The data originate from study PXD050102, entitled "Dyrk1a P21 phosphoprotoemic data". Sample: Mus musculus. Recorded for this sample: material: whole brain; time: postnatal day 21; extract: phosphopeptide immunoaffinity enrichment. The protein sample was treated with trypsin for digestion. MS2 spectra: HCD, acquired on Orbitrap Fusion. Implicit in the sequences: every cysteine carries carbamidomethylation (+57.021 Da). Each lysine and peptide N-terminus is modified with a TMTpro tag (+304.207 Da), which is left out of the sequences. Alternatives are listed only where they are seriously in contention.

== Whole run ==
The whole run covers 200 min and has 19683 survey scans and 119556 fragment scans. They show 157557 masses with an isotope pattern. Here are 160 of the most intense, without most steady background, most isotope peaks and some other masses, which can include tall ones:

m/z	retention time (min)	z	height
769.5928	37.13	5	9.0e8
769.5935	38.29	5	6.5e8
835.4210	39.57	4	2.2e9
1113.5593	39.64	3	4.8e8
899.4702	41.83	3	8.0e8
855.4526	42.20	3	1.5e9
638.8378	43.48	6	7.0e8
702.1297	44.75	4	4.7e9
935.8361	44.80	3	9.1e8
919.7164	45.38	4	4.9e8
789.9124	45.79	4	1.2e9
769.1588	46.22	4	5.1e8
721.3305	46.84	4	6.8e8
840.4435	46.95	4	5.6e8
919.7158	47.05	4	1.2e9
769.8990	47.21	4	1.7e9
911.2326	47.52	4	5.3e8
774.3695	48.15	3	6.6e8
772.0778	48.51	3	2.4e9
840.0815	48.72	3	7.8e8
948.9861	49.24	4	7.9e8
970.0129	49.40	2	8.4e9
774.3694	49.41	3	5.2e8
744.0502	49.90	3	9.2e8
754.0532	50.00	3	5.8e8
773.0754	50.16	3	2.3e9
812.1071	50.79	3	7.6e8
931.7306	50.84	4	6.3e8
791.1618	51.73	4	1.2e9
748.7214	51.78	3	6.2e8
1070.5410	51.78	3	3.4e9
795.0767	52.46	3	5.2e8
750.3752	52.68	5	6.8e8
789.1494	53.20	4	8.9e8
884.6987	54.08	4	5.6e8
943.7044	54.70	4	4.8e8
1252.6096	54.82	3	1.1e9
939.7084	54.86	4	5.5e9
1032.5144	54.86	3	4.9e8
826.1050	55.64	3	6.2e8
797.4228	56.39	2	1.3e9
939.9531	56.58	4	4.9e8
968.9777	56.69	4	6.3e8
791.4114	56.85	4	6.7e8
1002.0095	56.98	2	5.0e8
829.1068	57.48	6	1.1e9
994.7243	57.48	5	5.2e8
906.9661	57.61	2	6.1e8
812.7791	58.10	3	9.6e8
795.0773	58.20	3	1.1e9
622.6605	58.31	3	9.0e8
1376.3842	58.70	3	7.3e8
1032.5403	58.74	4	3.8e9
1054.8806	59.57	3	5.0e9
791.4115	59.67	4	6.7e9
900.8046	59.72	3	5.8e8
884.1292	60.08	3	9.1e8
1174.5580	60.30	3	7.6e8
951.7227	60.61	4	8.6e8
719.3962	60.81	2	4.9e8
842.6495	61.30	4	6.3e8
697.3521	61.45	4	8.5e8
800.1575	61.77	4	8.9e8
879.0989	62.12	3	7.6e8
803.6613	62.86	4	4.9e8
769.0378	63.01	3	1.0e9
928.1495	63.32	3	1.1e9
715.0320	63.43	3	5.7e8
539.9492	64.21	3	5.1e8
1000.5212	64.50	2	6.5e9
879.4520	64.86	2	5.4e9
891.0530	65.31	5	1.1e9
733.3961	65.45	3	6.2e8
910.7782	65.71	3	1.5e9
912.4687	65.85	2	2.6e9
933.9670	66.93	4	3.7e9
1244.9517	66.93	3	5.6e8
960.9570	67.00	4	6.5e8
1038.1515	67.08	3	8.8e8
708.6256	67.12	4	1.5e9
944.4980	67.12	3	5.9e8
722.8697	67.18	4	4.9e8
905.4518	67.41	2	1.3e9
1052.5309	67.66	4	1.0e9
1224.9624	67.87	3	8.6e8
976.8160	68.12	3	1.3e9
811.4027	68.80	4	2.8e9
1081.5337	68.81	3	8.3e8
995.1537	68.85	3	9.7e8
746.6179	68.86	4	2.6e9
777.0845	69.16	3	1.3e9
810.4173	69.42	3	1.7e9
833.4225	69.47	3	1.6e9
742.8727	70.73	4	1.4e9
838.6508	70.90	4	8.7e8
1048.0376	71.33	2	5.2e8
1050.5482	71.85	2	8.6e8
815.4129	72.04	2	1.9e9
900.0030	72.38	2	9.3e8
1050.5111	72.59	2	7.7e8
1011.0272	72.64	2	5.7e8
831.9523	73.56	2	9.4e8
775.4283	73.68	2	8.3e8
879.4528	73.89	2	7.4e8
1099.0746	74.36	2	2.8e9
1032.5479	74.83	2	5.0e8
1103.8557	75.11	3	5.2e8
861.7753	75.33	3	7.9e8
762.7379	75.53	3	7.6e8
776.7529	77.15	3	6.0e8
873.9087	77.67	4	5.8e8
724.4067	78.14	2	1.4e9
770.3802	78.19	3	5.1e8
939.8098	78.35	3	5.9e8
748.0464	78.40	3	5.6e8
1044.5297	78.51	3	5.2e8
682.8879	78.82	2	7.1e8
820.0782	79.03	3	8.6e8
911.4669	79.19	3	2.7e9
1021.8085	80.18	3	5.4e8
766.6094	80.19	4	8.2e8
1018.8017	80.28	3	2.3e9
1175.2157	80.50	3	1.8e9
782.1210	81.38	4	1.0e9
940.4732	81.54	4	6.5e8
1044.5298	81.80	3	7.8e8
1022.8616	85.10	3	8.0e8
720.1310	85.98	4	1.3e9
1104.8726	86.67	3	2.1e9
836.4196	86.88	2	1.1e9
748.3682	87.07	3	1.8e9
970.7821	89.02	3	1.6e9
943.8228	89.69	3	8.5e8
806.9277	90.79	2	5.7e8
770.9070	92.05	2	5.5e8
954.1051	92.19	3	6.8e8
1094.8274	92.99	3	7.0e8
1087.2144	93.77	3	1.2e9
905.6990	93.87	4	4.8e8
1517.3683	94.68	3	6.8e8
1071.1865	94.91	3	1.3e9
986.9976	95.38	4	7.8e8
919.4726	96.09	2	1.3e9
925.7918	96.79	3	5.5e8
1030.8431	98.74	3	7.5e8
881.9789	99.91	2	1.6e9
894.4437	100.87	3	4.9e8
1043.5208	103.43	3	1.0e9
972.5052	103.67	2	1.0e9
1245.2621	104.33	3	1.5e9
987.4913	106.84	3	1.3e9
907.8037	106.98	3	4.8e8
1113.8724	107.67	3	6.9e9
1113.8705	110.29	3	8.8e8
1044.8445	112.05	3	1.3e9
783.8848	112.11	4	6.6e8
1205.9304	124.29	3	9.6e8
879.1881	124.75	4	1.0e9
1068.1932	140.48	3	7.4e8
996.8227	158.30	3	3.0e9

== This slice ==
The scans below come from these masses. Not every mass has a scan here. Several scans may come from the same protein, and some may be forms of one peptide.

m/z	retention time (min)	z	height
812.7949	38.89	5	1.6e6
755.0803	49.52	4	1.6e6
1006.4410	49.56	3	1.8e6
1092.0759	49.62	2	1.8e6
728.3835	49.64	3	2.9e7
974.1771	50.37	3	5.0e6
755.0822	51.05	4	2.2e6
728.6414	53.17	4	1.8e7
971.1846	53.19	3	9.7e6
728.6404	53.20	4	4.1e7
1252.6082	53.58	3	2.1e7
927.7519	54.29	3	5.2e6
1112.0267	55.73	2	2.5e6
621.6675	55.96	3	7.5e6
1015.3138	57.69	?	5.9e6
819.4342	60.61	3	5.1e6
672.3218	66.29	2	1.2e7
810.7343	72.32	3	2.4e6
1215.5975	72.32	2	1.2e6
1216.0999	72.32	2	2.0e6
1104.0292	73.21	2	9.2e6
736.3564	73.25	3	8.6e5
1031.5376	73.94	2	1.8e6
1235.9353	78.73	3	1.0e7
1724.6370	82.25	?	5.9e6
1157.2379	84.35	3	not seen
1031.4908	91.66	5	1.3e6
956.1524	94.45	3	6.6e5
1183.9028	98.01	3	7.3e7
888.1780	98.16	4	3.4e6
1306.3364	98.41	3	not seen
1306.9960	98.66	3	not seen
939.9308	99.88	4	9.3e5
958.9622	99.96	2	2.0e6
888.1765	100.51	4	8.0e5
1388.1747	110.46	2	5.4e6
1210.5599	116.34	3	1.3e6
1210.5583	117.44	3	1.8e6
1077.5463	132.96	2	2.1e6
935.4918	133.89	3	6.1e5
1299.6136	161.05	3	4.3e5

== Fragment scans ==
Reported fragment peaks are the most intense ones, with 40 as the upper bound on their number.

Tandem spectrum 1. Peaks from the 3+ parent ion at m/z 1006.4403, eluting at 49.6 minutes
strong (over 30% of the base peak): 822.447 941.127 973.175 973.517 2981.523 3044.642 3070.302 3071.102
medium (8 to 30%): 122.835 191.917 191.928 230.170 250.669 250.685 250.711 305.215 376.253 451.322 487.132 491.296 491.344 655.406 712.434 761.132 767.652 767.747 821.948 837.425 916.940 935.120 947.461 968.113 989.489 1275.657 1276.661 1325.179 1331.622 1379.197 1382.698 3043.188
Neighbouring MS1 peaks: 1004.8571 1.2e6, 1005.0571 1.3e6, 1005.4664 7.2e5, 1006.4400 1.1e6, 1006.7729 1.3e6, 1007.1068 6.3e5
Ranking: no reliable match

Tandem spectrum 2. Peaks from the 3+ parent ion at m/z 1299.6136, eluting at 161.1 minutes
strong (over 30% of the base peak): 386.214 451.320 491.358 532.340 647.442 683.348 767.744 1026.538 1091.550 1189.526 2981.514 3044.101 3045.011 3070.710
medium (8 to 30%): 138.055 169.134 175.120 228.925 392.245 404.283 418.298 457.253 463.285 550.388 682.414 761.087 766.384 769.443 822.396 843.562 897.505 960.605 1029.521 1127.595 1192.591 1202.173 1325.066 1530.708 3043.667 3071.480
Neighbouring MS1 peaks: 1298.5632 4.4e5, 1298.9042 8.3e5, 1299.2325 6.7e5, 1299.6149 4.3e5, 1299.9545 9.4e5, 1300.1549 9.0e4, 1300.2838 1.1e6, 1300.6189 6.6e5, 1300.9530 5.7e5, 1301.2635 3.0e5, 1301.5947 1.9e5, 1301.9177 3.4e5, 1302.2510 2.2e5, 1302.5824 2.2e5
Ranking:
  LTYSQETCENLQEM(ox)LGELFTPVET(ph)PEAPNR (confidence 90%)
Source protein: Syntaxin-binding protein 5 (Stxbp5, Q8K400)
Fragment annotation: 175.120: y1; 386.214: y3; 457.253: y4; 683.348: y6; 1189.526: y10; 418.298: b1; 682.414: b3; 769.443: b4; 897.505: b5; 1026.538: b6; 1127.595: b7; 1530.708: b10; 766.384: y7-H3PO4; 1091.550: y10-H3PO4; 1192.591: y11-H3PO4; 491.358: a2

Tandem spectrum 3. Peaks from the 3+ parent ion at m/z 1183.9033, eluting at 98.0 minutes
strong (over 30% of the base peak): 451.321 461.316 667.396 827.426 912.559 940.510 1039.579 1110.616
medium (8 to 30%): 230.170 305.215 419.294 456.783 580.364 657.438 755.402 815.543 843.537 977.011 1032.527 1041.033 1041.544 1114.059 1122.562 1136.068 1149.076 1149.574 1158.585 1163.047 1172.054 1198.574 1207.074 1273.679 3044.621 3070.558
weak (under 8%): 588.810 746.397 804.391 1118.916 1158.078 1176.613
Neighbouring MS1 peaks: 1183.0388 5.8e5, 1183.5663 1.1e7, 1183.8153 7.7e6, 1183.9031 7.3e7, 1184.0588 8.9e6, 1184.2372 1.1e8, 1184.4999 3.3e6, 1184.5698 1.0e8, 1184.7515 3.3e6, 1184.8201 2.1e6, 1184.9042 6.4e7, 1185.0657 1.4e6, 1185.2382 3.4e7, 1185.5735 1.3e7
Ranking:
  RPVSVS(ph)PS(ph)SSQEISENQYAVICSEK (confidence 90%)
Source protein: Syntaxin-binding protein 5 (Stxbp5, Q8K400)
Fragment annotation: 451.321: y1; 580.364: y2; 667.396: y3; 827.426: y4; 940.510: y5; 1039.579: y6; 1110.616: y7; 1273.679: y8; 461.316: b1; 657.438: b3; 843.537: b5; 912.559: b6-H3PO4; 456.783: b6-H3PO4++; 1176.613: b8-H3PO4; 588.810: b8-H3PO4++; 804.391: b12-H3PO4++; 1207.074: b19-H3PO4++; 815.543: a5; 305.215: cleaved tag

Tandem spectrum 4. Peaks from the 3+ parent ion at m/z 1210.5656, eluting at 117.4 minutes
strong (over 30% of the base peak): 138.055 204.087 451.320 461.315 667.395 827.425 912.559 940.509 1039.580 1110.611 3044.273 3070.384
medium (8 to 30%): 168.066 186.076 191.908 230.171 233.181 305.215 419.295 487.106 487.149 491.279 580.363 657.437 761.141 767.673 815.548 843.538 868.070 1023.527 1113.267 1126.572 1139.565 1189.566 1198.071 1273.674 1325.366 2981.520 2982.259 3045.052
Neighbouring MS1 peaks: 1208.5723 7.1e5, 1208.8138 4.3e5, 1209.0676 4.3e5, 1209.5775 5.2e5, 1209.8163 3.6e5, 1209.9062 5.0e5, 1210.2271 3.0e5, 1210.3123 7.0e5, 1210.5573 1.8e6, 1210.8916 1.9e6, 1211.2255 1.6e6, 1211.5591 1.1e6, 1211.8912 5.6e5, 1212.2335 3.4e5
Ranking:
  RPVSVS(ph)PSSS(ph)QEIS(ph)ENQYAVICSEK (confidence 20%)
  RPVSVS(ph)PSS(ph)SQEIS(ph)ENQYAVICSEK (confidence 20%)
  RPVSVS(ph)PS(ph)SSQEIS(ph)ENQYAVICSEK (confidence 20%)
  RPVSVS(ph)PSS(ph)S(ph)QEISENQYAVICSEK (confidence 10%)
Source protein: Syntaxin-binding protein 5 (Stxbp5, Q8K400), if the peptide is right
Fragment annotation for the leading candidate: 451.320: y1; 580.363: y2; 667.395: y3; 827.425: y4; 940.509: y5; 1039.580: y6; 1110.611: y7; 1273.674: y8; 461.315: b1; 657.437: b3; 843.538: b5; 912.559: b6-H3PO4; 815.548: a5; 305.215: cleaved tag

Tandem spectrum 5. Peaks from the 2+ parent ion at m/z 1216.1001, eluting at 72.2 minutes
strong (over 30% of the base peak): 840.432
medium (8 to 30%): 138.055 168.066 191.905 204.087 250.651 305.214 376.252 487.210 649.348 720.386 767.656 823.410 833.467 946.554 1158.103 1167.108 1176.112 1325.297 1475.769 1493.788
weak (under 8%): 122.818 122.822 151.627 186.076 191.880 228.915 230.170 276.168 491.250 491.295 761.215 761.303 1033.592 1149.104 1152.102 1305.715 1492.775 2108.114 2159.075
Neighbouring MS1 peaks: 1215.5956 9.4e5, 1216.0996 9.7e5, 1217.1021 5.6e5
Ranking:
  AGTDALLSTSTST(ph)PPQQNTR as its M+1 isotope (confidence 50%)
  AGTDALLSTS(ph)TSTPPQQNTR as its M+1 isotope (confidence 10%)
  AGTDALLSTSTS(ph)TPPQQNTR as its M+1 isotope (confidence 10%)
  AGTDALLST(ph)STSTPPQQNTR as its M+1 isotope (confidence 5%)
Source protein: Tau-tubulin kinase 1 (Ttbk1, Q6PCN3), if the peptide is right
Fragment annotation for the leading candidate: 276.168: y2; 840.432: y7; 376.252: b1; 649.348: b4; 720.386: b5; 833.467: b6; 946.554: b7; 1033.592: b8; 823.410: y7-NH3; 1492.775: b13-H3PO4; 305.214: cleaved tag; 1493.788: b13-H3PO4 isotope

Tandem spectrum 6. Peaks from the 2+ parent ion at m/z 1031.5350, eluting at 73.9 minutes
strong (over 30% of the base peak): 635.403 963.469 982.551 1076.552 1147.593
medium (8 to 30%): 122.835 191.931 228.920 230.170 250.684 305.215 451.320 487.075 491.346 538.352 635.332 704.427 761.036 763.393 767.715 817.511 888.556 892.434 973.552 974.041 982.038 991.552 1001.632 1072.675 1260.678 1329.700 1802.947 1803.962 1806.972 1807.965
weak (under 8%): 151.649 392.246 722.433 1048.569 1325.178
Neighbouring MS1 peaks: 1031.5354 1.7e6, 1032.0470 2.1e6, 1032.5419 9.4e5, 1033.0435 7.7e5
Ranking:
  SENQEALAIS(ph)PSK (confidence 99%)
Source protein: Putative Polycomb group protein ASXL2 (Asxl2, Q8BZ32)
Fragment annotation: 451.320: y1; 538.352: y2; 635.403: y3; 392.246: b1; 635.332: b3; 763.393: b4; 892.434: b5; 963.469: b6; 1076.552: b7; 1147.593: b8; 1260.678: b9; 704.427: y4-H3PO4; 817.511: y5-H3PO4; 1001.632: y7-H3PO4; 1072.675: y8-H3PO4; 1329.700: b10-H3PO4; 982.551: precursor-H3PO4++; 305.215: cleaved tag

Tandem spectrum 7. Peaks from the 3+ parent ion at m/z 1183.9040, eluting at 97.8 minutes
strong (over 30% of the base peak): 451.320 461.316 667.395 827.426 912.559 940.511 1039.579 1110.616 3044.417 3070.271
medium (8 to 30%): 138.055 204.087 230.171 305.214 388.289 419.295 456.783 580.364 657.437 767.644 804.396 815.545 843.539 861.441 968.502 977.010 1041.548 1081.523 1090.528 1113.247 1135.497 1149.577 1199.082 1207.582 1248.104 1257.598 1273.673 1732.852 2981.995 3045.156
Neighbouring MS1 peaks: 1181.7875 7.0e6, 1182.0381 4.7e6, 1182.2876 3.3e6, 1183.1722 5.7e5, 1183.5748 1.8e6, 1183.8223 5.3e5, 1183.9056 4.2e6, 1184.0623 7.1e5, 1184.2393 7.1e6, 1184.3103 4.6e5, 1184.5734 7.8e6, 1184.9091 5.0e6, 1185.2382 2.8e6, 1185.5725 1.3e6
Ranking:
  RPVSVS(ph)PSS(ph)SQEISENQYAVICSEK (confidence 35%)
  RPVSVS(ph)PSSS(ph)QEISENQYAVICSEK (confidence 35%)
  RPVSVS(ph)PS(ph)SSQEISENQYAVICSEK (confidence 25%)
Source protein: Syntaxin-binding protein 5 (Stxbp5, Q8K400)
Fragment annotation for the leading candidate: 451.320: y1; 580.364: y2; 667.395: y3; 827.426: y4; 940.511: y5; 1039.579: y6; 1110.616: y7; 1273.673: y8; 461.316: b1; 657.437: b3; 843.539: b5; 912.559: b6-H3PO4; 456.783: b6-H3PO4++; 804.396: b12-H3PO4++; 815.545: a5; 305.214: cleaved tag

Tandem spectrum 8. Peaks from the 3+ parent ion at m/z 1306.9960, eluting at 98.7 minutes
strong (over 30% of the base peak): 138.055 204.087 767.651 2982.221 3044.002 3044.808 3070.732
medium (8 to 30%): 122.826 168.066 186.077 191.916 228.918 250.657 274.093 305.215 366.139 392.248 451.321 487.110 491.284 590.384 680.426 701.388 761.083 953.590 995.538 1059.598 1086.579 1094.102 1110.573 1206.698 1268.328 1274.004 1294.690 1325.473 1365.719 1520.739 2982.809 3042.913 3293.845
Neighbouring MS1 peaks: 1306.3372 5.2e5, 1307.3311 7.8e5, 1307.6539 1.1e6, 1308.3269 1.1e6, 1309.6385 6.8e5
Ranking:
  SVVESIAS(ph)PAAPN(deam)KEDIPPSAENANSTTLYR as its M+1 isotope (confidence 30%)
  SVVES(ph)IASPAAPNKEDIPPSAENANSTTLYR as its M+2 isotope (confidence 20%)
  SVVESIAS(ph)PAAPNKEDIPPSAENANSTTLYR as its M+2 isotope (confidence 10%)
Source protein: Serine/threonine-protein kinase PAK 3 (Pak3, Q61036), if the peptide is right
Fragment annotation for the leading candidate: 1520.739: y14; 392.248: b1; 590.384: b3; 1059.598: b8-H3PO4; 1094.102: b16-H3PO4++; 1274.004: precursor-H3PO4+++; 305.215: cleaved tag

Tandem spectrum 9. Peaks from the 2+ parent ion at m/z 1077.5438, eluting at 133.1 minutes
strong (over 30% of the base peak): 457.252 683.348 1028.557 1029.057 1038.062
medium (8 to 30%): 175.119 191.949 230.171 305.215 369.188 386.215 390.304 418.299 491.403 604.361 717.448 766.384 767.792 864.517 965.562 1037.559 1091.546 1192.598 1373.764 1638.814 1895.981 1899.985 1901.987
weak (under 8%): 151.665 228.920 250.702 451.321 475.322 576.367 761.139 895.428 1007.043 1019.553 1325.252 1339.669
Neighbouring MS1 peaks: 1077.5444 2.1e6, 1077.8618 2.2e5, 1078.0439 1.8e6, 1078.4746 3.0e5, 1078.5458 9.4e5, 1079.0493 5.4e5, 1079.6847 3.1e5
Against scan 2, the neutral mass is about 1742.75 Da lighter. Shared peaks include that scan's b1, y1, y3, y4 and y6.
Ranking:
  LGELFTPVET(ph)PEAPNR (confidence 99%)
Source protein: Syntaxin-binding protein 5 (Stxbp5, Q8K400)
Fragment annotation: 175.119: y1; 386.215: y3; 457.252: y4; 683.348: y6; 418.299: b1; 475.322: b2; 604.361: b3; 717.448: b4; 864.517: b5; 965.562: b6; 369.188: y3-NH3; 766.384: y7-H3PO4; 895.428: y8-H3PO4; 1091.546: y10-H3PO4; 1192.598: y11-H3PO4; 1339.669: y12-H3PO4; 1638.814: y15-H3PO4; 1373.764: b10-H3PO4; 390.304: a1; 576.367: a3; 1028.557: precursor-H3PO4++; 305.215: cleaved tag; 1029.057: precursor-H3PO4++ isotope

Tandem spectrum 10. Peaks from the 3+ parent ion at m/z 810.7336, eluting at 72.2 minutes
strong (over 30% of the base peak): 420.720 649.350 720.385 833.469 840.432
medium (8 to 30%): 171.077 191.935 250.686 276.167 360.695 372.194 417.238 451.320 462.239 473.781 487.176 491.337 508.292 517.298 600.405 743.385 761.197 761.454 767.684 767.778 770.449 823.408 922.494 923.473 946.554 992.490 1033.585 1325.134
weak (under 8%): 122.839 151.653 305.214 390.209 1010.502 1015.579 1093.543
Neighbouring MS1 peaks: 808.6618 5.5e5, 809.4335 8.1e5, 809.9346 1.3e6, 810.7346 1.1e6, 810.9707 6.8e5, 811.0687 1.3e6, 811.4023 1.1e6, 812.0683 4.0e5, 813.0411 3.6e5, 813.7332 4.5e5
Ranking:
  AGTDALLSTSTST(ph)PPQQNTR (confidence 95%)
Source protein: Tau-tubulin kinase 1 (Ttbk1, Q6PCN3)
Fragment annotation: 276.167: y2; 390.209: y3; 743.385: y6; 372.194: y6++; 840.432: y7; 420.720: y7++; 649.350: b4; 720.385: b5; 833.469: b6; 946.554: b7; 1033.585: b8; 823.408: y7-NH3; 923.473: y8-H3PO4; 462.239: y8-H3PO4++; 1010.502: y9-H3PO4; 1015.579: b8-H2O; 305.214: cleaved tag

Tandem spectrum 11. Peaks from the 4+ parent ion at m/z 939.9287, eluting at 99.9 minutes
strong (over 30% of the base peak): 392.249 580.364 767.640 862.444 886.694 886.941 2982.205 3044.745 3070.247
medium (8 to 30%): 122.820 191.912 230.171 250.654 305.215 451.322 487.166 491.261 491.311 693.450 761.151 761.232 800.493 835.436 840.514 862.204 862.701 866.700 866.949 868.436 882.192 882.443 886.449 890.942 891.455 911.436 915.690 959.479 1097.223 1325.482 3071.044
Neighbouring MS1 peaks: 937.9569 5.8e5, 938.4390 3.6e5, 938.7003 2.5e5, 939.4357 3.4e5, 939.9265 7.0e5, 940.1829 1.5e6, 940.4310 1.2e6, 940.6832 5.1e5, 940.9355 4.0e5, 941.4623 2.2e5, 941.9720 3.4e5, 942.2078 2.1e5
Ranking:
  SPTS(ph)GSSS(ph)PHNS(ph)DDEQKVNNFIEK (confidence 10%)
  SPTS(ph)GSS(ph)S(ph)PHNSDDEQKVNNFIEK (confidence 10%)
  SPT(ph)S(ph)GSSS(ph)PHNSDDEQKVNNFIEK (confidence 10%)
  SPTS(ph)GS(ph)SS(ph)PHNSDDEQKVNNFIEK (confidence 10%)
Source protein: Syntaxin-binding protein 5 (Stxbp5, Q8K400), if the peptide is right
Fragment annotation for the leading candidate: 451.322: y1; 580.364: y2; 693.450: y3; 840.514: y4; 800.493: y8++; 392.249: b1; 305.215: cleaved tag

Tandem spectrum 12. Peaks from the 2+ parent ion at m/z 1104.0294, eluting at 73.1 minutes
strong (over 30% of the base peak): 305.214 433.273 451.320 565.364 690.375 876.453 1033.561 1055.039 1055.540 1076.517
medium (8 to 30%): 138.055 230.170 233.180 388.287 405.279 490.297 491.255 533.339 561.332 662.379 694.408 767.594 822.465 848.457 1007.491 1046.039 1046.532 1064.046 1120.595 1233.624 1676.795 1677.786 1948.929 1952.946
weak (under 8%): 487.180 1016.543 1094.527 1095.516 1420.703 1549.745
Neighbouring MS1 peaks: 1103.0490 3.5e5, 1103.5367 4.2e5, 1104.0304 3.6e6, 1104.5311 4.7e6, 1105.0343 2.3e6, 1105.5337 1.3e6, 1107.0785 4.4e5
Ranking:
  QGAEWMS(ph)PNQENK (confidence 99%)
Source protein: Protocadherin 9 (Pcdh9, A0A0A6YY09)
Fragment annotation: 451.320: y1; 565.364: y2; 694.408: y3; 822.465: y4; 1033.561: y6; 433.273: b1; 490.297: b2; 561.332: b3; 690.375: b4; 876.453: b5; 1007.491: b6; 1016.543: y6-NH3; 1233.624: y8-H3PO4; 1676.795: y12-H3PO4; 1076.517: b7-H3PO4; 405.279: a1; 533.339: a3; 662.379: a4; 848.457: a5; 1055.039: precursor-H3PO4++; 1095.516: precursor-NH3++; 305.214: cleaved tag; 1055.540: precursor-H3PO4++ isotope; 1677.786: y12-H3PO4 isotope

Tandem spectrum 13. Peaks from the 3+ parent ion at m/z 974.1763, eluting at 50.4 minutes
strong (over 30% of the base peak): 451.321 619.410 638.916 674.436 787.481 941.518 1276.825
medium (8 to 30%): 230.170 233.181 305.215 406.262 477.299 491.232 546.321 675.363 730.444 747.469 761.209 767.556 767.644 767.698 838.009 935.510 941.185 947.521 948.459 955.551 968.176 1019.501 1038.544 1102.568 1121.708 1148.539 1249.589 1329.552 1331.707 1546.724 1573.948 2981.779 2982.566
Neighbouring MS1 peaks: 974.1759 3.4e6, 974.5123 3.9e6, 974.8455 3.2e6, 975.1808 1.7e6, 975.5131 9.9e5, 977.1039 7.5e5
Ranking:
  TAS(ph)EGSEAETPEAPKQPAK (confidence 90%)
  TASEGS(ph)EAETPEAPKQPAK (confidence 10%)
Source protein: La-related protein 7 (Larp7, Q05CL8)
Fragment annotation for the leading candidate: 451.321: y1; 619.410: y3; 747.469: y4; 1276.825: y6; 638.916: y6++; 674.436: y7++; 1573.948: y9; 787.481: y9++; 838.009: y10++; 406.262: b1; 477.299: b2; 730.444: y4-NH3; 546.321: b3-H3PO4; 675.363: b4-H3PO4; 948.459: b7-H3PO4; 1019.501: b8-H3PO4; 1148.539: b9-H3PO4; 1249.589: b10-H3PO4; 1329.552: b10-H2O; 1546.724: b13-H3PO4; 1038.544: b15-H3PO4++; 1102.568: b16-H3PO4++; 941.518: precursor-H3PO4+++; 968.176: precursor-H2O+++; 955.551: PEAPKQ internal; 305.215: cleaved tag

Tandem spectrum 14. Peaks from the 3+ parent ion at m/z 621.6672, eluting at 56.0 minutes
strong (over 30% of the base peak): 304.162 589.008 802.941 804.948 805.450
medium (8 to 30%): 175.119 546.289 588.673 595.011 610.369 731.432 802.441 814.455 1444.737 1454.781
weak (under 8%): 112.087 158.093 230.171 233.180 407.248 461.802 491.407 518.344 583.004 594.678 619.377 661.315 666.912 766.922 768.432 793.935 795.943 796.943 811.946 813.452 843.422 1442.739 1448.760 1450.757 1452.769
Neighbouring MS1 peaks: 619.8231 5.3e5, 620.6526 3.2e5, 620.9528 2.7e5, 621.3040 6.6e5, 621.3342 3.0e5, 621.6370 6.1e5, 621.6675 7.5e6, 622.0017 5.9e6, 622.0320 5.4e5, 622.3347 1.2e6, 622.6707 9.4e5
Ranking:
  GQKLS(ph)DLEER (confidence 99%)
Source protein: Syntaxin-binding protein 5 (Stxbp5, Q8K400)
Fragment annotation: 175.119: y1; 304.162: y2; 546.289: y4; 661.315: y5; 461.802: b3++; 518.344: b4++; 158.093: y1-NH3; 843.422: y7-H3PO4; 610.369: b6-H3PO4++; 666.912: b7-H3PO4++; 731.432: b8-H3PO4++; 589.008: precursor-H3PO4+++; 112.087: imm. R-NH3

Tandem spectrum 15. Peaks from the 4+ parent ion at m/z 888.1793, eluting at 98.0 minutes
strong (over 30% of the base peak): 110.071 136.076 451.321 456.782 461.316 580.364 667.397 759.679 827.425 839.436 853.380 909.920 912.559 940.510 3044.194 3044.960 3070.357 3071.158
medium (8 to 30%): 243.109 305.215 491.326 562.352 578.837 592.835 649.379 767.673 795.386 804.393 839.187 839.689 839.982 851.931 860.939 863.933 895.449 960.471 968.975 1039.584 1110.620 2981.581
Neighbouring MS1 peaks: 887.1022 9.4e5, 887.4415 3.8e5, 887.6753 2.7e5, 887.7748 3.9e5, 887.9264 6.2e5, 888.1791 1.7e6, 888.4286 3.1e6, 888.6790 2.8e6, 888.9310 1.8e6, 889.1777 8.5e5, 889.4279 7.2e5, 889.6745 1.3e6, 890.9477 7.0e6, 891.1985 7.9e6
Ranking:
  RPVSVS(ph)PSS(ph)SQEISENQYAVICSEK (confidence 30%)
  RPVSVS(ph)PSSS(ph)QEISENQYAVICSEK (confidence 30%)
  RPVSVS(ph)PS(ph)SSQEISENQYAVICSEK (confidence 25%)
Source protein: Syntaxin-binding protein 5 (Stxbp5, Q8K400)
Fragment annotation for the leading candidate: 451.321: y1; 580.364: y2; 667.397: y3; 827.425: y4; 940.510: y5; 1039.584: y6; 1110.620: y7; 461.316: b1; 853.380: b12++; 909.920: b13++; 562.352: y2-H2O; 649.379: y3-H2O; 912.559: b6-H3PO4; 456.782: b6-H3PO4++; 804.393: b12-H3PO4++; 860.939: b13-H3PO4++; 968.975: b15-H3PO4++; 243.109: NQ internal; 136.076: imm. Y; 305.215: cleaved tag

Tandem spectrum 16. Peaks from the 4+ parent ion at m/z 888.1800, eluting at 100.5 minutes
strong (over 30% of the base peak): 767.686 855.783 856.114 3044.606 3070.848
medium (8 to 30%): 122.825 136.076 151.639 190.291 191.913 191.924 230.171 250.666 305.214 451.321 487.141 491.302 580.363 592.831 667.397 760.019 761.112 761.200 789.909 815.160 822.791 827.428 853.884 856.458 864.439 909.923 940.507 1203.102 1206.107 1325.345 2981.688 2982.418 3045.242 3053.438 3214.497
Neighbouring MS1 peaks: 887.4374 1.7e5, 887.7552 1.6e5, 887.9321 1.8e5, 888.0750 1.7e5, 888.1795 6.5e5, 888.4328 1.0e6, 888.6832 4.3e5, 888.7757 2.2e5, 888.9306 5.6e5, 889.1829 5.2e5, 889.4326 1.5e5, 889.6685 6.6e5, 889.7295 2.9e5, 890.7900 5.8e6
Ranking:
  RPVS(ph)VS(ph)PSSSQEISENQYAVICSEK (confidence 20%)
  RPVSVS(ph)PSS(ph)SQEISENQYAVICSEK (confidence 15%)
  RPVSVS(ph)PSSS(ph)QEISENQYAVICSEK (confidence 15%)
  RPVSVS(ph)PS(ph)SSQEISENQYAVICSEK (confidence 15%)
Source protein: Syntaxin-binding protein 5 (Stxbp5, Q8K400), if the peptide is right
Fragment annotation for the leading candidate: 451.321: y1; 580.363: y2; 667.397: y3; 827.428: y4; 940.507: y5; 909.923: b13++; 136.076: imm. Y; 305.214: cleaved tag

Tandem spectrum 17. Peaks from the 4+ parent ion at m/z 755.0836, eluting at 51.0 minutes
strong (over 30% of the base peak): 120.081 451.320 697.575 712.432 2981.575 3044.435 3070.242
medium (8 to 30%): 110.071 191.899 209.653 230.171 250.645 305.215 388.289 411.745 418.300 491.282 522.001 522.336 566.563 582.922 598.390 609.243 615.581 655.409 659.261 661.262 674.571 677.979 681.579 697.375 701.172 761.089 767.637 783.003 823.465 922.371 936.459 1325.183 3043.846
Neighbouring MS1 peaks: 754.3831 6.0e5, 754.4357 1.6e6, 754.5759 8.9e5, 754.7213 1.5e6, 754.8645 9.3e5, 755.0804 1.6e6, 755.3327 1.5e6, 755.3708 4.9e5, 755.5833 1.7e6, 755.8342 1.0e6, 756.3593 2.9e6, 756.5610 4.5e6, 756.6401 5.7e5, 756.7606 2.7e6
Ranking:
  RSSTS(ph)S(ph)DHFSASECSSQGGFK (confidence 10%)
  RS(ph)STSS(ph)DHFSASECSSQGGFK (confidence 10%)
  RSS(ph)TSS(ph)DHFSASECSSQGGFK (confidence 10%)
  RS(ph)STS(ph)SDHFSASECSSQGGFK (confidence 5%)
Source protein: Protocadherin 9 (Pcdh9, A0A0A6YY09), if the peptide is right
Fragment annotation for the leading candidate: 451.320: y1; 598.390: y2; 655.409: y3; 712.432: y4; 922.371: b13++; 823.465: y5-NH3; 110.071: imm. H; 120.081: imm. F; 305.215: cleaved tag

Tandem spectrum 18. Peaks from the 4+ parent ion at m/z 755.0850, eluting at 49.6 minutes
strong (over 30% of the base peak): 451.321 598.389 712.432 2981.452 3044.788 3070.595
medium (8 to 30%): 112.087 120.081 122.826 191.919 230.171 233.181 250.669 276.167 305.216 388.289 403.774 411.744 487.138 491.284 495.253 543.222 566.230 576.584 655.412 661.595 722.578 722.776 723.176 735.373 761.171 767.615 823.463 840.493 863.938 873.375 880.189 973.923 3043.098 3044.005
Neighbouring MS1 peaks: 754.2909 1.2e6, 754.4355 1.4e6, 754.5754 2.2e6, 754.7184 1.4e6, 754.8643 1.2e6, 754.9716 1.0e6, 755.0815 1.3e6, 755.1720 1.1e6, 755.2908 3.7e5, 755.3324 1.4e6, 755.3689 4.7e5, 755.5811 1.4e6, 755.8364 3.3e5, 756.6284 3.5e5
Ranking:
  RSSTS(ph)S(ph)DHFSASECSSQGGFK (confidence 10%)
  RS(ph)STSS(ph)DHFSASECSSQGGFK (confidence 10%)
  RSS(ph)TSS(ph)DHFSASECSSQGGFK (confidence 10%)
  RS(ph)STS(ph)SDHFSASECSSQGGFK (confidence 5%)
Source protein: Protocadherin 9 (Pcdh9, A0A0A6YY09), if the peptide is right
Fragment annotation for the leading candidate: 451.321: y1; 598.389: y2; 655.412: y3; 712.432: y4; 840.493: y5; 543.222: b11+++; 823.463: y5-NH3; 873.375: b13-H3PO4++; 112.087: imm. R-NH3; 120.081: imm. F; 305.216: cleaved tag

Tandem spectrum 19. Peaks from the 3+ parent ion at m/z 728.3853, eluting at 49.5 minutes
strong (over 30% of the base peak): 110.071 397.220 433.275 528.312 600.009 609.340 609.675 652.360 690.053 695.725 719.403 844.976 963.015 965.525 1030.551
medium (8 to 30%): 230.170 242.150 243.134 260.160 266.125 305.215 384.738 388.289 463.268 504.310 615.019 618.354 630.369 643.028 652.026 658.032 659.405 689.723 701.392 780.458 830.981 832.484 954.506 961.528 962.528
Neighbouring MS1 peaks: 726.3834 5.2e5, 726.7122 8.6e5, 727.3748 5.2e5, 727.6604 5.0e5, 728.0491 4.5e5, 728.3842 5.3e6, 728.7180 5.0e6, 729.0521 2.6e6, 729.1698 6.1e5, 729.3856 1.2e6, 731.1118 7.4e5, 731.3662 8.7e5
Ranking:
  QAGGTIES(ph)PKEHQL (confidence 99%)
Source protein: Protocadherin 9 (Pcdh9, A0A0A6YY09)
Fragment annotation: 260.160: y2; 397.220: y3; 528.312: y6++; 433.275: b1; 504.310: b2; 618.354: b4; 719.403: b5; 832.484: b6; 961.528: b7; 242.150: y2-H2O; 243.134: y2-NH3; 701.392: b5-H2O; 1030.551: b8-H3PO4; 780.458: b10-H3PO4++; 844.976: b11-H3PO4++; 695.725: precursor-H3PO4+++; 266.125: HQ internal; 659.405: PKE internal; 110.071: imm. H; 305.215: cleaved tag

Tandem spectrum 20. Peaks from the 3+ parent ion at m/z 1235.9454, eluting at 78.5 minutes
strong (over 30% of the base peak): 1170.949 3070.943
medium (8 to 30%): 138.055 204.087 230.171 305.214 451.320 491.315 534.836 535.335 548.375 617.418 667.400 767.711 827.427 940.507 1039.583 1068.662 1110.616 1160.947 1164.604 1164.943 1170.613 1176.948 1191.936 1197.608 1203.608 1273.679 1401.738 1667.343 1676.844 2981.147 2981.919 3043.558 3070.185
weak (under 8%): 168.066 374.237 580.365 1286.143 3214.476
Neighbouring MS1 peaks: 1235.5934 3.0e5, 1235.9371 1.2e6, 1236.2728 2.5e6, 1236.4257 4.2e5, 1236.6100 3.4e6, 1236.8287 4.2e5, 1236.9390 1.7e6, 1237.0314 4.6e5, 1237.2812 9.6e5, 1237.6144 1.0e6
Ranking:
  RRPVSVS(ph)PSSSQEIS(ph)ENQYAVICSEK (confidence 15%)
  RRPVSVS(ph)PSSS(ph)QEISENQYAVICSEK (confidence 10%)
  RRPVS(ph)VSPSSSQEIS(ph)ENQYAVICSEK (confidence 10%)
  RRPVSVS(ph)PSS(ph)SQEISENQYAVICSEK (confidence 10%)
Source protein: Syntaxin-binding protein 5 (Stxbp5, Q8K400), if the peptide is right
Fragment annotation for the leading candidate: 451.320: y1; 580.365: y2; 667.400: y3; 827.427: y4; 940.507: y5; 1039.583: y6; 1110.616: y7; 1273.679: y8; 1401.738: y9; 617.418: b2; 491.315: b6-H2O++; 1068.662: b7-H3PO4; 534.836: b7-H3PO4++; 305.214: cleaved tag; 535.335: b7-H3PO4++ isotope

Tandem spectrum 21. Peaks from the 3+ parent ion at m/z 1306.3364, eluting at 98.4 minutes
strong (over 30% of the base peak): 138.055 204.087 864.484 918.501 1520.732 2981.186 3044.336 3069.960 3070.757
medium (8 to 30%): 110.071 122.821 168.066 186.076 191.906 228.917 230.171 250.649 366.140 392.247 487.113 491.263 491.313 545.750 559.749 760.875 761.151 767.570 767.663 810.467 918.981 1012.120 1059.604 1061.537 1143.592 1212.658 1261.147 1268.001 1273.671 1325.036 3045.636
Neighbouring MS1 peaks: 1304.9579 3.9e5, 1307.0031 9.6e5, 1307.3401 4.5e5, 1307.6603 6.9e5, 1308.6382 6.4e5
Ranking:
  SVVES(ph)IASPAAPNKEDIPPSAENANSTTLYR (confidence 35%)
  SVVESIAS(ph)PAAPNKEDIPPSAENANSTTLYR (confidence 25%)
Source protein: Serine/threonine-protein kinase PAK 3 (Pak3, Q61036), if the peptide is right
Fragment annotation for the leading candidate: 1520.732: y14; 760.875: y14++; 1261.147: y20++; 392.247: b1; 491.313: b2; 1059.604: b8-H3PO4; 1273.671: precursor-H3PO4+++

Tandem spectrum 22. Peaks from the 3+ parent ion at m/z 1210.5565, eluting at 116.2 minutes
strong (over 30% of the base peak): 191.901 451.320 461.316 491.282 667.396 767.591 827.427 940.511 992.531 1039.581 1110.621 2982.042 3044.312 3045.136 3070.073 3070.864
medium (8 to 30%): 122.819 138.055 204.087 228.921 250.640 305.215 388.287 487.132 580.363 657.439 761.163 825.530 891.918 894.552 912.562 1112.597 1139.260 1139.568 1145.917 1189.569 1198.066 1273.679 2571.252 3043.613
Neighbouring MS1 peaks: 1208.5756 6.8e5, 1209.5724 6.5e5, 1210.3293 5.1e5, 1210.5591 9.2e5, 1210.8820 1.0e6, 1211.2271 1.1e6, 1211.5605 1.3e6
Ranking:
  RPVSVS(ph)PSSS(ph)QEIS(ph)ENQYAVICSEK (confidence 10%)
  RPVSVS(ph)PSS(ph)SQEIS(ph)ENQYAVICSEK (confidence 10%)
  RPVSVS(ph)PS(ph)SSQEIS(ph)ENQYAVICSEK (confidence 10%)
  RPVSVS(ph)PSS(ph)S(ph)QEISENQYAVICSEK (confidence 5%)
Source protein: Syntaxin-binding protein 5 (Stxbp5, Q8K400), if the peptide is right
Fragment annotation for the leading candidate: 451.320: y1; 580.363: y2; 667.396: y3; 827.427: y4; 940.511: y5; 1039.581: y6; 1110.621: y7; 1273.679: y8; 461.316: b1; 657.439: b3; 825.530: b5-H2O; 912.562: b6-H3PO4; 992.531: b6-H2O; 305.215: cleaved tag

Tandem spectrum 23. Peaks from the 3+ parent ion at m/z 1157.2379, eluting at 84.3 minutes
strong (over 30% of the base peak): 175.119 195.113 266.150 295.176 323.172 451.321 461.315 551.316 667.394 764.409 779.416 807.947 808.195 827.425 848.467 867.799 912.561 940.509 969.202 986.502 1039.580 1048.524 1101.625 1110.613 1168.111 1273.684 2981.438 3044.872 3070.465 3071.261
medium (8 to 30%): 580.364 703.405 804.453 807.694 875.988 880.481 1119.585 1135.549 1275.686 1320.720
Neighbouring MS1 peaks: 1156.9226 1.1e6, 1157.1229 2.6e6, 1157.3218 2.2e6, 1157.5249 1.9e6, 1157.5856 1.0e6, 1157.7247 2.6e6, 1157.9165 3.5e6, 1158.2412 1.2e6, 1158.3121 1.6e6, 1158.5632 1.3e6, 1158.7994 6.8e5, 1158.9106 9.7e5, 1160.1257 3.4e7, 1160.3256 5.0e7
Against scan 3, the neutral mass is about 80.00 Da lighter. Recurring here: scan 3's y1, y2, y3, y4, y5, y6, y7 and y8.
Ranking:
  RPVSVS(ph)PSSSQEISENQYAVICSEK (confidence 65%)
  RPVSVSPSSS(ph)QEISENQYAVICSEK (confidence 10%)
  RPVSVSPSS(ph)SQEISENQYAVICSEK (confidence 5%)
Source protein: Syntaxin-binding protein 5 (Stxbp5, Q8K400), if the peptide is right
Fragment annotation for the leading candidate: 451.321: y1; 580.364: y2; 667.394: y3; 827.425: y4; 940.509: y5; 1039.580: y6; 1110.613: y7; 1273.684: y8; 461.315: b1; 912.561: b6-H3PO4; 764.409: b12-H3PO4++

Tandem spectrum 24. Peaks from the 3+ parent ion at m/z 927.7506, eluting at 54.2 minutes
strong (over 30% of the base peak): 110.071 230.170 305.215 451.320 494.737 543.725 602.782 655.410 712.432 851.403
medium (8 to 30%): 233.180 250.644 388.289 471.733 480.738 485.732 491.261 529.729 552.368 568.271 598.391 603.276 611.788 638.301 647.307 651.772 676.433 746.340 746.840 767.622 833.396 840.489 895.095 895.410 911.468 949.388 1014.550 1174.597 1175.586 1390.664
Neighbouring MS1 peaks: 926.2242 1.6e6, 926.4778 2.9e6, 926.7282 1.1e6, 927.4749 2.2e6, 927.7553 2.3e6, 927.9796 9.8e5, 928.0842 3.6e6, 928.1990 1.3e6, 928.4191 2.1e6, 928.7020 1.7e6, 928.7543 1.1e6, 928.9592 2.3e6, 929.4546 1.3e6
Ranking:
  S(ph)STSSDHFSASECSSQGGFK (confidence 55%)
  SS(ph)TSSDHFSASECSSQGGFK (confidence 15%)
  SSTS(ph)SDHFSASECSSQGGFK (confidence 10%)
  SST(ph)SSDHFSASECSSQGGFK (confidence 10%)
Source protein: Protocadherin 9 (Pcdh9, A0A0A6YY09)
Fragment annotation for the leading candidate: 451.320: y1; 598.391: y2; 655.410: y3; 712.432: y4; 840.489: y5; 1014.550: y7; 1174.597: y8; 1390.664: y10; 949.388: b6; 543.725: b7++; 851.403: b6-H3PO4; 494.737: b7-H3PO4++; 568.271: b8-H3PO4++; 611.788: b9-H3PO4++; 651.772: b9-H2O++; 647.307: b10-H3PO4++; 895.095: precursor-H3PO4+++; 110.071: imm. H; 305.215: cleaved tag

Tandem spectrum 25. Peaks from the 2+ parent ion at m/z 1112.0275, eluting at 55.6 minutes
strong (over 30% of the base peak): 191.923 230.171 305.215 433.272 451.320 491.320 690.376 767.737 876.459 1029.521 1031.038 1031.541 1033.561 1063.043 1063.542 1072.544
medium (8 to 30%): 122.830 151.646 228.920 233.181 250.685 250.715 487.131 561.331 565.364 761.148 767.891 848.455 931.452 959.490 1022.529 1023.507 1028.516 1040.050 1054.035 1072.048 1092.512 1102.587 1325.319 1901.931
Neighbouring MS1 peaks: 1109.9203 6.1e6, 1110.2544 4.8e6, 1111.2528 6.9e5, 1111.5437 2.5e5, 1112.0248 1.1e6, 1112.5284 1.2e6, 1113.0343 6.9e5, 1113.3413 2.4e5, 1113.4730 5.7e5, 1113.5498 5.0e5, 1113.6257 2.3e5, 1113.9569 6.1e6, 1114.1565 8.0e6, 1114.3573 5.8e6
Relative to scan 12, the neutral mass is about 16.00 Da heavier. Recurring here: scan 12's b1, b3, b4, b5, y1, y2 and y6.
Ranking:
  QGAEWM(ox)S(ph)PNQENK (confidence 99%)
Source protein: Protocadherin 9 (Pcdh9, A0A0A6YY09)
Fragment annotation: 451.320: y1; 565.364: y2; 1033.561: y6; 433.272: b1; 561.331: b3; 690.376: b4; 876.459: b5; 1102.587: y7-H3PO4; 959.490: b6-CH4SO; 1092.512: b7-H3PO4; 848.455: a5; 1063.043: precursor-H3PO4++; 305.215: cleaved tag; 1063.542: precursor-H3PO4++ isotope

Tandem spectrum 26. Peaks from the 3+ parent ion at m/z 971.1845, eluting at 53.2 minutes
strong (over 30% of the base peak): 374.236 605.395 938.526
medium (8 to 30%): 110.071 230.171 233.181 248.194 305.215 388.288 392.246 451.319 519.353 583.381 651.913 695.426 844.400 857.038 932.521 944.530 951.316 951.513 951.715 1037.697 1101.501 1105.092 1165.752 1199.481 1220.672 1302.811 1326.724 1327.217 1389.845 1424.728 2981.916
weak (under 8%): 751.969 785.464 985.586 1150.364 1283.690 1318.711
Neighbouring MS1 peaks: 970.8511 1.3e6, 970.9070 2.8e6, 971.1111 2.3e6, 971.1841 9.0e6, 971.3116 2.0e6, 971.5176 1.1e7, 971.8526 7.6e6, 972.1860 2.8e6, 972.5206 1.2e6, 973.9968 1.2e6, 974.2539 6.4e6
Ranking:
  S(ph)PEEDQEPIISHQKPGK (confidence 99%)
Source protein: Elongin-A (Eloa, Q8CB77)
Fragment annotation: 451.319: y1; 605.395: y3; 1037.697: y4; 519.353: y4++; 1165.752: y5; 583.381: y5++; 1302.811: y6; 651.913: y6++; 1389.845: y7; 695.426: y7++; 751.969: y8++; 857.038: y10++; 985.586: y12++; 1220.672: y16++; 1199.481: b7; 844.400: b5-H3PO4; 1101.501: b7-H3PO4; 1424.728: b10-H3PO4; 1105.092: b14-H3PO4++; 938.526: precursor-H3PO4+++; 785.464: SHQK internal; 110.071: imm. H; 305.215: cleaved tag

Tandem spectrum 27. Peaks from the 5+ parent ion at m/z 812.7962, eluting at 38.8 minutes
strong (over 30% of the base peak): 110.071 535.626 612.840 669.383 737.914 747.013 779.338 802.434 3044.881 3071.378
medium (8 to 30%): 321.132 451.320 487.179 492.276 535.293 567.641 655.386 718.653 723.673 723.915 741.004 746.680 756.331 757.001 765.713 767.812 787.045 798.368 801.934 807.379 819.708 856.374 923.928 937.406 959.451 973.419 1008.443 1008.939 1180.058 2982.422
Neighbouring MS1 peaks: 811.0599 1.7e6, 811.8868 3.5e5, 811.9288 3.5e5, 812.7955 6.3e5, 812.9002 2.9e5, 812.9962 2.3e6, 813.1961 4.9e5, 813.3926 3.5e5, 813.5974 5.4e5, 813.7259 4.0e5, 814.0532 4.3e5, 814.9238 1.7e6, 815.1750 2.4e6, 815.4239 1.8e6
Ranking:
  EKDENLHEPPSSDDM(ox)KSDDES(ph)SQK (confidence 35%)
  EKDENLHEPPSSDDM(ox)KSDDESS(ph)QK (confidence 20%)
  EKDENLHEPPSSDDM(ox)KS(ph)DDESSQK (confidence 10%)
  EKDENLHEPPSS(ph)DDM(ox)KSDDESSQK (confidence 10%)
Source protein: Transcription factor 12 (Tcf12, Q61286), if the peptide is right
Fragment annotation for the leading candidate: 451.320: y1; 819.708: y16+++; 612.840: b5++; 669.383: b6++; 737.914: b7++; 492.276: b7+++; 802.434: b8++; 535.293: b8+++; 567.641: b9+++; 1180.058: y16-H3PO4++; 110.071: imm. H; 535.626: b8+++ isotope

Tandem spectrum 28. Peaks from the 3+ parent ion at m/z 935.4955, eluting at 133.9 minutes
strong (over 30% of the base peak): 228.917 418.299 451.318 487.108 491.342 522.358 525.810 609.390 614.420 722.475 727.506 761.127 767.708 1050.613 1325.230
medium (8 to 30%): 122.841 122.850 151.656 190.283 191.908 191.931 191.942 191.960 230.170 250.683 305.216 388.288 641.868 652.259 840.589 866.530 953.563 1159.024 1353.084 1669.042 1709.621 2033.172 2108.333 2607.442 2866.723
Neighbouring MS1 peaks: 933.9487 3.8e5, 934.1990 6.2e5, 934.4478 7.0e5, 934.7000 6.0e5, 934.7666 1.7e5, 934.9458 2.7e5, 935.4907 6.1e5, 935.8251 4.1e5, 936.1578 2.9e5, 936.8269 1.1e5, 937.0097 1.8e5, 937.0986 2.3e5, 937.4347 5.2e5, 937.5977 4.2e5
Ranking:
  IPVLLS(ph)EEDTGSEPSGSLSAK (confidence 95%)
Source protein: Tau-tubulin kinase 1 (Ttbk1, Q6PCN3)
Fragment annotation: 451.318: y1; 522.358: y2; 609.390: y3; 722.475: y4; 866.530: y6; 953.563: y7; 1050.613: y8; 525.810: y8++; 418.299: b1; 614.420: b3; 727.506: b4; 840.589: b5; 305.216: cleaved tag

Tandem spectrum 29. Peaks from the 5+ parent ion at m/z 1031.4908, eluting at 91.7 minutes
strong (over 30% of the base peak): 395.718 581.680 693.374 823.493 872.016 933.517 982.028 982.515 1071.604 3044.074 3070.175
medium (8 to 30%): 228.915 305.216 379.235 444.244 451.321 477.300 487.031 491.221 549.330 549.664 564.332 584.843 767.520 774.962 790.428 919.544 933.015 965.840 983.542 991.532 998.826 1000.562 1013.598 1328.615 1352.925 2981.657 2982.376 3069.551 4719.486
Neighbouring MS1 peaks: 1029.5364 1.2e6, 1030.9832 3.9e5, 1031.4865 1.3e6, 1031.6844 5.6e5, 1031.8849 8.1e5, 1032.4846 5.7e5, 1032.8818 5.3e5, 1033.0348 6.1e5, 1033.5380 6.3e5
Ranking:
  TASEPPLAPPVS(ph)EEEDEEEEEEEDDNEPPPVIAPRPEHTK as its M+1 isotope (confidence 75%)
  TASEPPLAPPVS(ph)EEEDEEEEEEEDDN(deam)EPPPVIAPRPEHTK (confidence 10%)
Source protein: Serine/threonine-protein kinase PAK 3 (Pak3, Q61036)
Fragment annotation for the leading candidate: 451.321: y1; 584.843: y7++; 774.962: y11++; 823.493: y12++; 549.330: y12+++; 872.016: y13++; 581.680: y13+++; 477.300: b2; 564.332: b3; 693.374: b4; 790.428: b5; 1000.562: b7; 1071.604: b8; 379.235: PPLA internal; 305.216: cleaved tag; 549.664: y12+++ isotope

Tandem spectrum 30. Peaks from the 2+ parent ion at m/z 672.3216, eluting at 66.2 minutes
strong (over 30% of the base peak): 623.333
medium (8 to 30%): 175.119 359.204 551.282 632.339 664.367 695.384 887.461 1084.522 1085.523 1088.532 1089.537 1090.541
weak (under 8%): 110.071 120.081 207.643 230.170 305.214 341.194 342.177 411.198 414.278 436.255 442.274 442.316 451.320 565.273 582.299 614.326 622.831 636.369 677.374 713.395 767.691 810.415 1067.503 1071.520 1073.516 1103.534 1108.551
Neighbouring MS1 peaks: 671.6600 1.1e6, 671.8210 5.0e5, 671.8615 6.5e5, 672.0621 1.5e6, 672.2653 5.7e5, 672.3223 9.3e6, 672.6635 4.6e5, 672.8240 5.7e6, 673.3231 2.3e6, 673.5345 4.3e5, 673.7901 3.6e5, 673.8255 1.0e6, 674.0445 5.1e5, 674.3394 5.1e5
Ranking:
  MDLPGS(ph)PSR (confidence 99%)
Source protein: Tau-tubulin kinase 1 (Ttbk1, Q6PCN3)
Fragment annotation: 175.119: y1; 359.204: y3; 436.255: b1; 551.282: b2; 664.367: b3; 341.194: y3-H2O; 342.177: y3-NH3; 582.299: y6-H3PO4; 695.384: y7-H3PO4; 810.415: y8-H3PO4; 887.461: b6-H3PO4; 636.369: a3; 623.333: precursor-H3PO4++; 305.214: cleaved tag

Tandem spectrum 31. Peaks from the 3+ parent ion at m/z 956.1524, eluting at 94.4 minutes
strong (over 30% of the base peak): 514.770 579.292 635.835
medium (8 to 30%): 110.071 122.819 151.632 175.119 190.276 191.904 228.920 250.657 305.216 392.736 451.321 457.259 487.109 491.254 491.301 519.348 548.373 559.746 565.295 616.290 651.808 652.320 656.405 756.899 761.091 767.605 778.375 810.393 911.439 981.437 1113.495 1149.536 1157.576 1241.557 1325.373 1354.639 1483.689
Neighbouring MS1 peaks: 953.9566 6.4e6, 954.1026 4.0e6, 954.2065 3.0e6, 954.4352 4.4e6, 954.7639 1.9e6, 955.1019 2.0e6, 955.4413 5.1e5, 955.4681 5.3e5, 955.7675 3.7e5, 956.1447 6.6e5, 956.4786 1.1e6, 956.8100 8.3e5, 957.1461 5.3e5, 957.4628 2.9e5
Ranking:
  TIHQEDELIEIQSDTGTWYQR (confidence 99%)
Source protein: Synaptic vesicle glycoprotein 2A (Sv2a, Q9JIS5)
Fragment annotation: 175.119: y1; 652.320: y4; 810.393: y6; 911.439: y7; 1113.495: y9; 1241.557: y10; 1354.639: y11; 1483.689: y12; 519.348: b2; 656.405: b3; 392.736: b4++; 457.259: b5++; 514.770: b6++; 1157.576: b7; 579.292: b7++; 635.835: b8++; 756.899: b10++; 110.071: imm. H; 305.216: cleaved tag

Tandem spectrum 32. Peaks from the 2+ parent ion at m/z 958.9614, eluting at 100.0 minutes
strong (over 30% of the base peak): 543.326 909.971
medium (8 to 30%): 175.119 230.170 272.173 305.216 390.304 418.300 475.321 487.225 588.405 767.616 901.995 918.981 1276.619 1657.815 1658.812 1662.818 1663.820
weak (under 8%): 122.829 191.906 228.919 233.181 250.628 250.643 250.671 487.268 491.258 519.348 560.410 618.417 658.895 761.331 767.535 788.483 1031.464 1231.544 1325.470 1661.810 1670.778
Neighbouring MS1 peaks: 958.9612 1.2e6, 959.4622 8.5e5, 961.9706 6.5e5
Ranking:
  LGIAES(ph)GSCDPLGTR (confidence 50%)
  LGIAESGS(ph)CDPLGTR (confidence 40%)
Source protein: Protein shisa-9 (Shisa9, Q9CZN4)
Fragment annotation for the leading candidate: 175.119: y1; 543.326: y5; 418.300: b1; 475.321: b2; 588.405: b3; 788.483: b5; 1031.464: y10-H3PO4; 1231.544: y12-H3PO4; 1276.619: b10-H3PO4; 390.304: a1; 560.410: a3; 909.971: precursor-H3PO4++; 305.216: cleaved tag

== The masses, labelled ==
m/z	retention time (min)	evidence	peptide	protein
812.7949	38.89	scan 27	EKDENLHEPPSSDDM(ox)KSDDES(ph)SQK (only a guess)	Tcf12, if the peptide is right
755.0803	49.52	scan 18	RSSTS(ph)S(ph)DHFSASECSSQGGFK (only a guess)	Pcdh9, if the peptide is right
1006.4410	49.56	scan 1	unlabelled	-
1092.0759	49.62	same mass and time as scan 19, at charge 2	QAGGTIES(ph)PKEHQL	Pcdh9
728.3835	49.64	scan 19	QAGGTIES(ph)PKEHQL	Pcdh9
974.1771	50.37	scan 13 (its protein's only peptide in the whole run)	TAS(ph)EGSEAETPEAPKQPAK (site uncertain)	Larp7 (rests on one peptide)
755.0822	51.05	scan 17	RSSTS(ph)S(ph)DHFSASECSSQGGFK (only a guess)	Pcdh9, if the peptide is right
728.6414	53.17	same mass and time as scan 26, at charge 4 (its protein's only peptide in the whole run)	S(ph)PEEDQEPIISHQKPGK	Eloa (rests on one peptide)
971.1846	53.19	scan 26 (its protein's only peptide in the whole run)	S(ph)PEEDQEPIISHQKPGK	Eloa (rests on one peptide)
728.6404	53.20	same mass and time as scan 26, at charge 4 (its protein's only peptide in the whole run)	S(ph)PEEDQEPIISHQKPGK	Eloa (rests on one peptide)
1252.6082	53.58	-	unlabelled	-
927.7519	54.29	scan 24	S(ph)STSSDHFSASECSSQGGFK (site uncertain)	Pcdh9
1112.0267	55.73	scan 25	QGAEWM(ox)S(ph)PNQENK	Pcdh9
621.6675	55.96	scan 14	GQKLS(ph)DLEER	Stxbp5
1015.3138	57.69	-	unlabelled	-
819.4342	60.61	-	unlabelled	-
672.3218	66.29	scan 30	MDLPGS(ph)PSR	Ttbk1
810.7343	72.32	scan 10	AGTDALLSTSTST(ph)PPQQNTR	Ttbk1
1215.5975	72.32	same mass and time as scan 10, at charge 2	AGTDALLSTSTST(ph)PPQQNTR	Ttbk1
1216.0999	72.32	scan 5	AGTDALLSTSTST(ph)PPQQNTR as its M+1 isotope (uncertain)	Ttbk1, if the peptide is right
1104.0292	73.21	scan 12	QGAEWMS(ph)PNQENK	Pcdh9
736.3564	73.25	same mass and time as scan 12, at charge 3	QGAEWMS(ph)PNQENK	Pcdh9
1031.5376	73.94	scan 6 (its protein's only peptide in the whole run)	SENQEALAIS(ph)PSK	Asxl2 (rests on one peptide)
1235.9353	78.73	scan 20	RRPVSVS(ph)PSSSQEIS(ph)ENQYAVICSEK (only a guess)	Stxbp5, if the peptide is right
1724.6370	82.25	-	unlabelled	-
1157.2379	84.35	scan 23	RPVSVS(ph)PSSSQEISENQYAVICSEK (uncertain)	Stxbp5, if the peptide is right
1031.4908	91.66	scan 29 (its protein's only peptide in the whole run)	TASEPPLAPPVS(ph)EEEDEEEEEEEDDNEPPPVIAPRPEHTK as its M+1 isotope (uncertain)	Pak3 (rests on one peptide)
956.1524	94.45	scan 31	TIHQEDELIEIQSDTGTWYQR	Sv2a
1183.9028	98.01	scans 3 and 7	RPVSVS(ph)PS(ph)SSQEISENQYAVICSEK	Stxbp5
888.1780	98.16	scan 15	RPVSVS(ph)PSS(ph)SQEISENQYAVICSEK (site uncertain)	Stxbp5
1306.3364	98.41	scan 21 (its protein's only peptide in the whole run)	SVVES(ph)IASPAAPNKEDIPPSAENANSTTLYR (only a guess)	Pak3, if the peptide is right (rests on one peptide)
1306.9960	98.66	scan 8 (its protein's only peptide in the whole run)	SVVESIAS(ph)PAAPN(deam)KEDIPPSAENANSTTLYR as its M+1 isotope (only a guess)	Pak3, if the peptide is right (rests on one peptide)
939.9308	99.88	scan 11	SPTS(ph)GSSS(ph)PHNS(ph)DDEQKVNNFIEK (only a guess)	Stxbp5, if the peptide is right
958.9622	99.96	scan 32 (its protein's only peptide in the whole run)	LGIAES(ph)GSCDPLGTR (site uncertain)	Shisa9 (rests on one peptide)
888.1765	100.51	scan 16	RPVS(ph)VS(ph)PSSSQEISENQYAVICSEK (only a guess)	Stxbp5, if the peptide is right
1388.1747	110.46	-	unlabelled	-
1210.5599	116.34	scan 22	RPVSVS(ph)PSSS(ph)QEIS(ph)ENQYAVICSEK (only a guess)	Stxbp5, if the peptide is right
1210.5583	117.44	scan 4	RPVSVS(ph)PSSS(ph)QEIS(ph)ENQYAVICSEK (only a guess)	Stxbp5, if the peptide is right
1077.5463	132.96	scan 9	LGELFTPVET(ph)PEAPNR	Stxbp5
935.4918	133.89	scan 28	IPVLLS(ph)EEDTGSEPSGSLSAK	Ttbk1
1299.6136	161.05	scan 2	LTYSQETCENLQEM(ox)LGELFTPVET(ph)PEAPNR	Stxbp5

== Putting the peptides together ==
- Scans 2, 3, 7, 9, 14 and 15: 4 peptides of Syntaxin-binding protein 5 (Stxbp5, Q8K400). These scans cover residues 898-922, 1017-1046 and 1113-1122 of its 1152 residues. Scans 4, 11, 16, 20, 22 and 23 may belong here too.
- Scans 10, 28 and 30: 3 peptides of Tau-tubulin kinase 1 (Ttbk1, Q6PCN3). These scans cover residues 313-332, 479-487 and 1049-1069 of its 1308 residues. Scan 5 may belong here too.
- Scans 12, 19, 24 and 25: 3 peptides of Protocadherin 9 (Pcdh9, A0A0A6YY09). These scans cover residues 852-864, 984-1003 and 1182-1195 of its 1195 residues. Scans 17 and 18 may belong here too.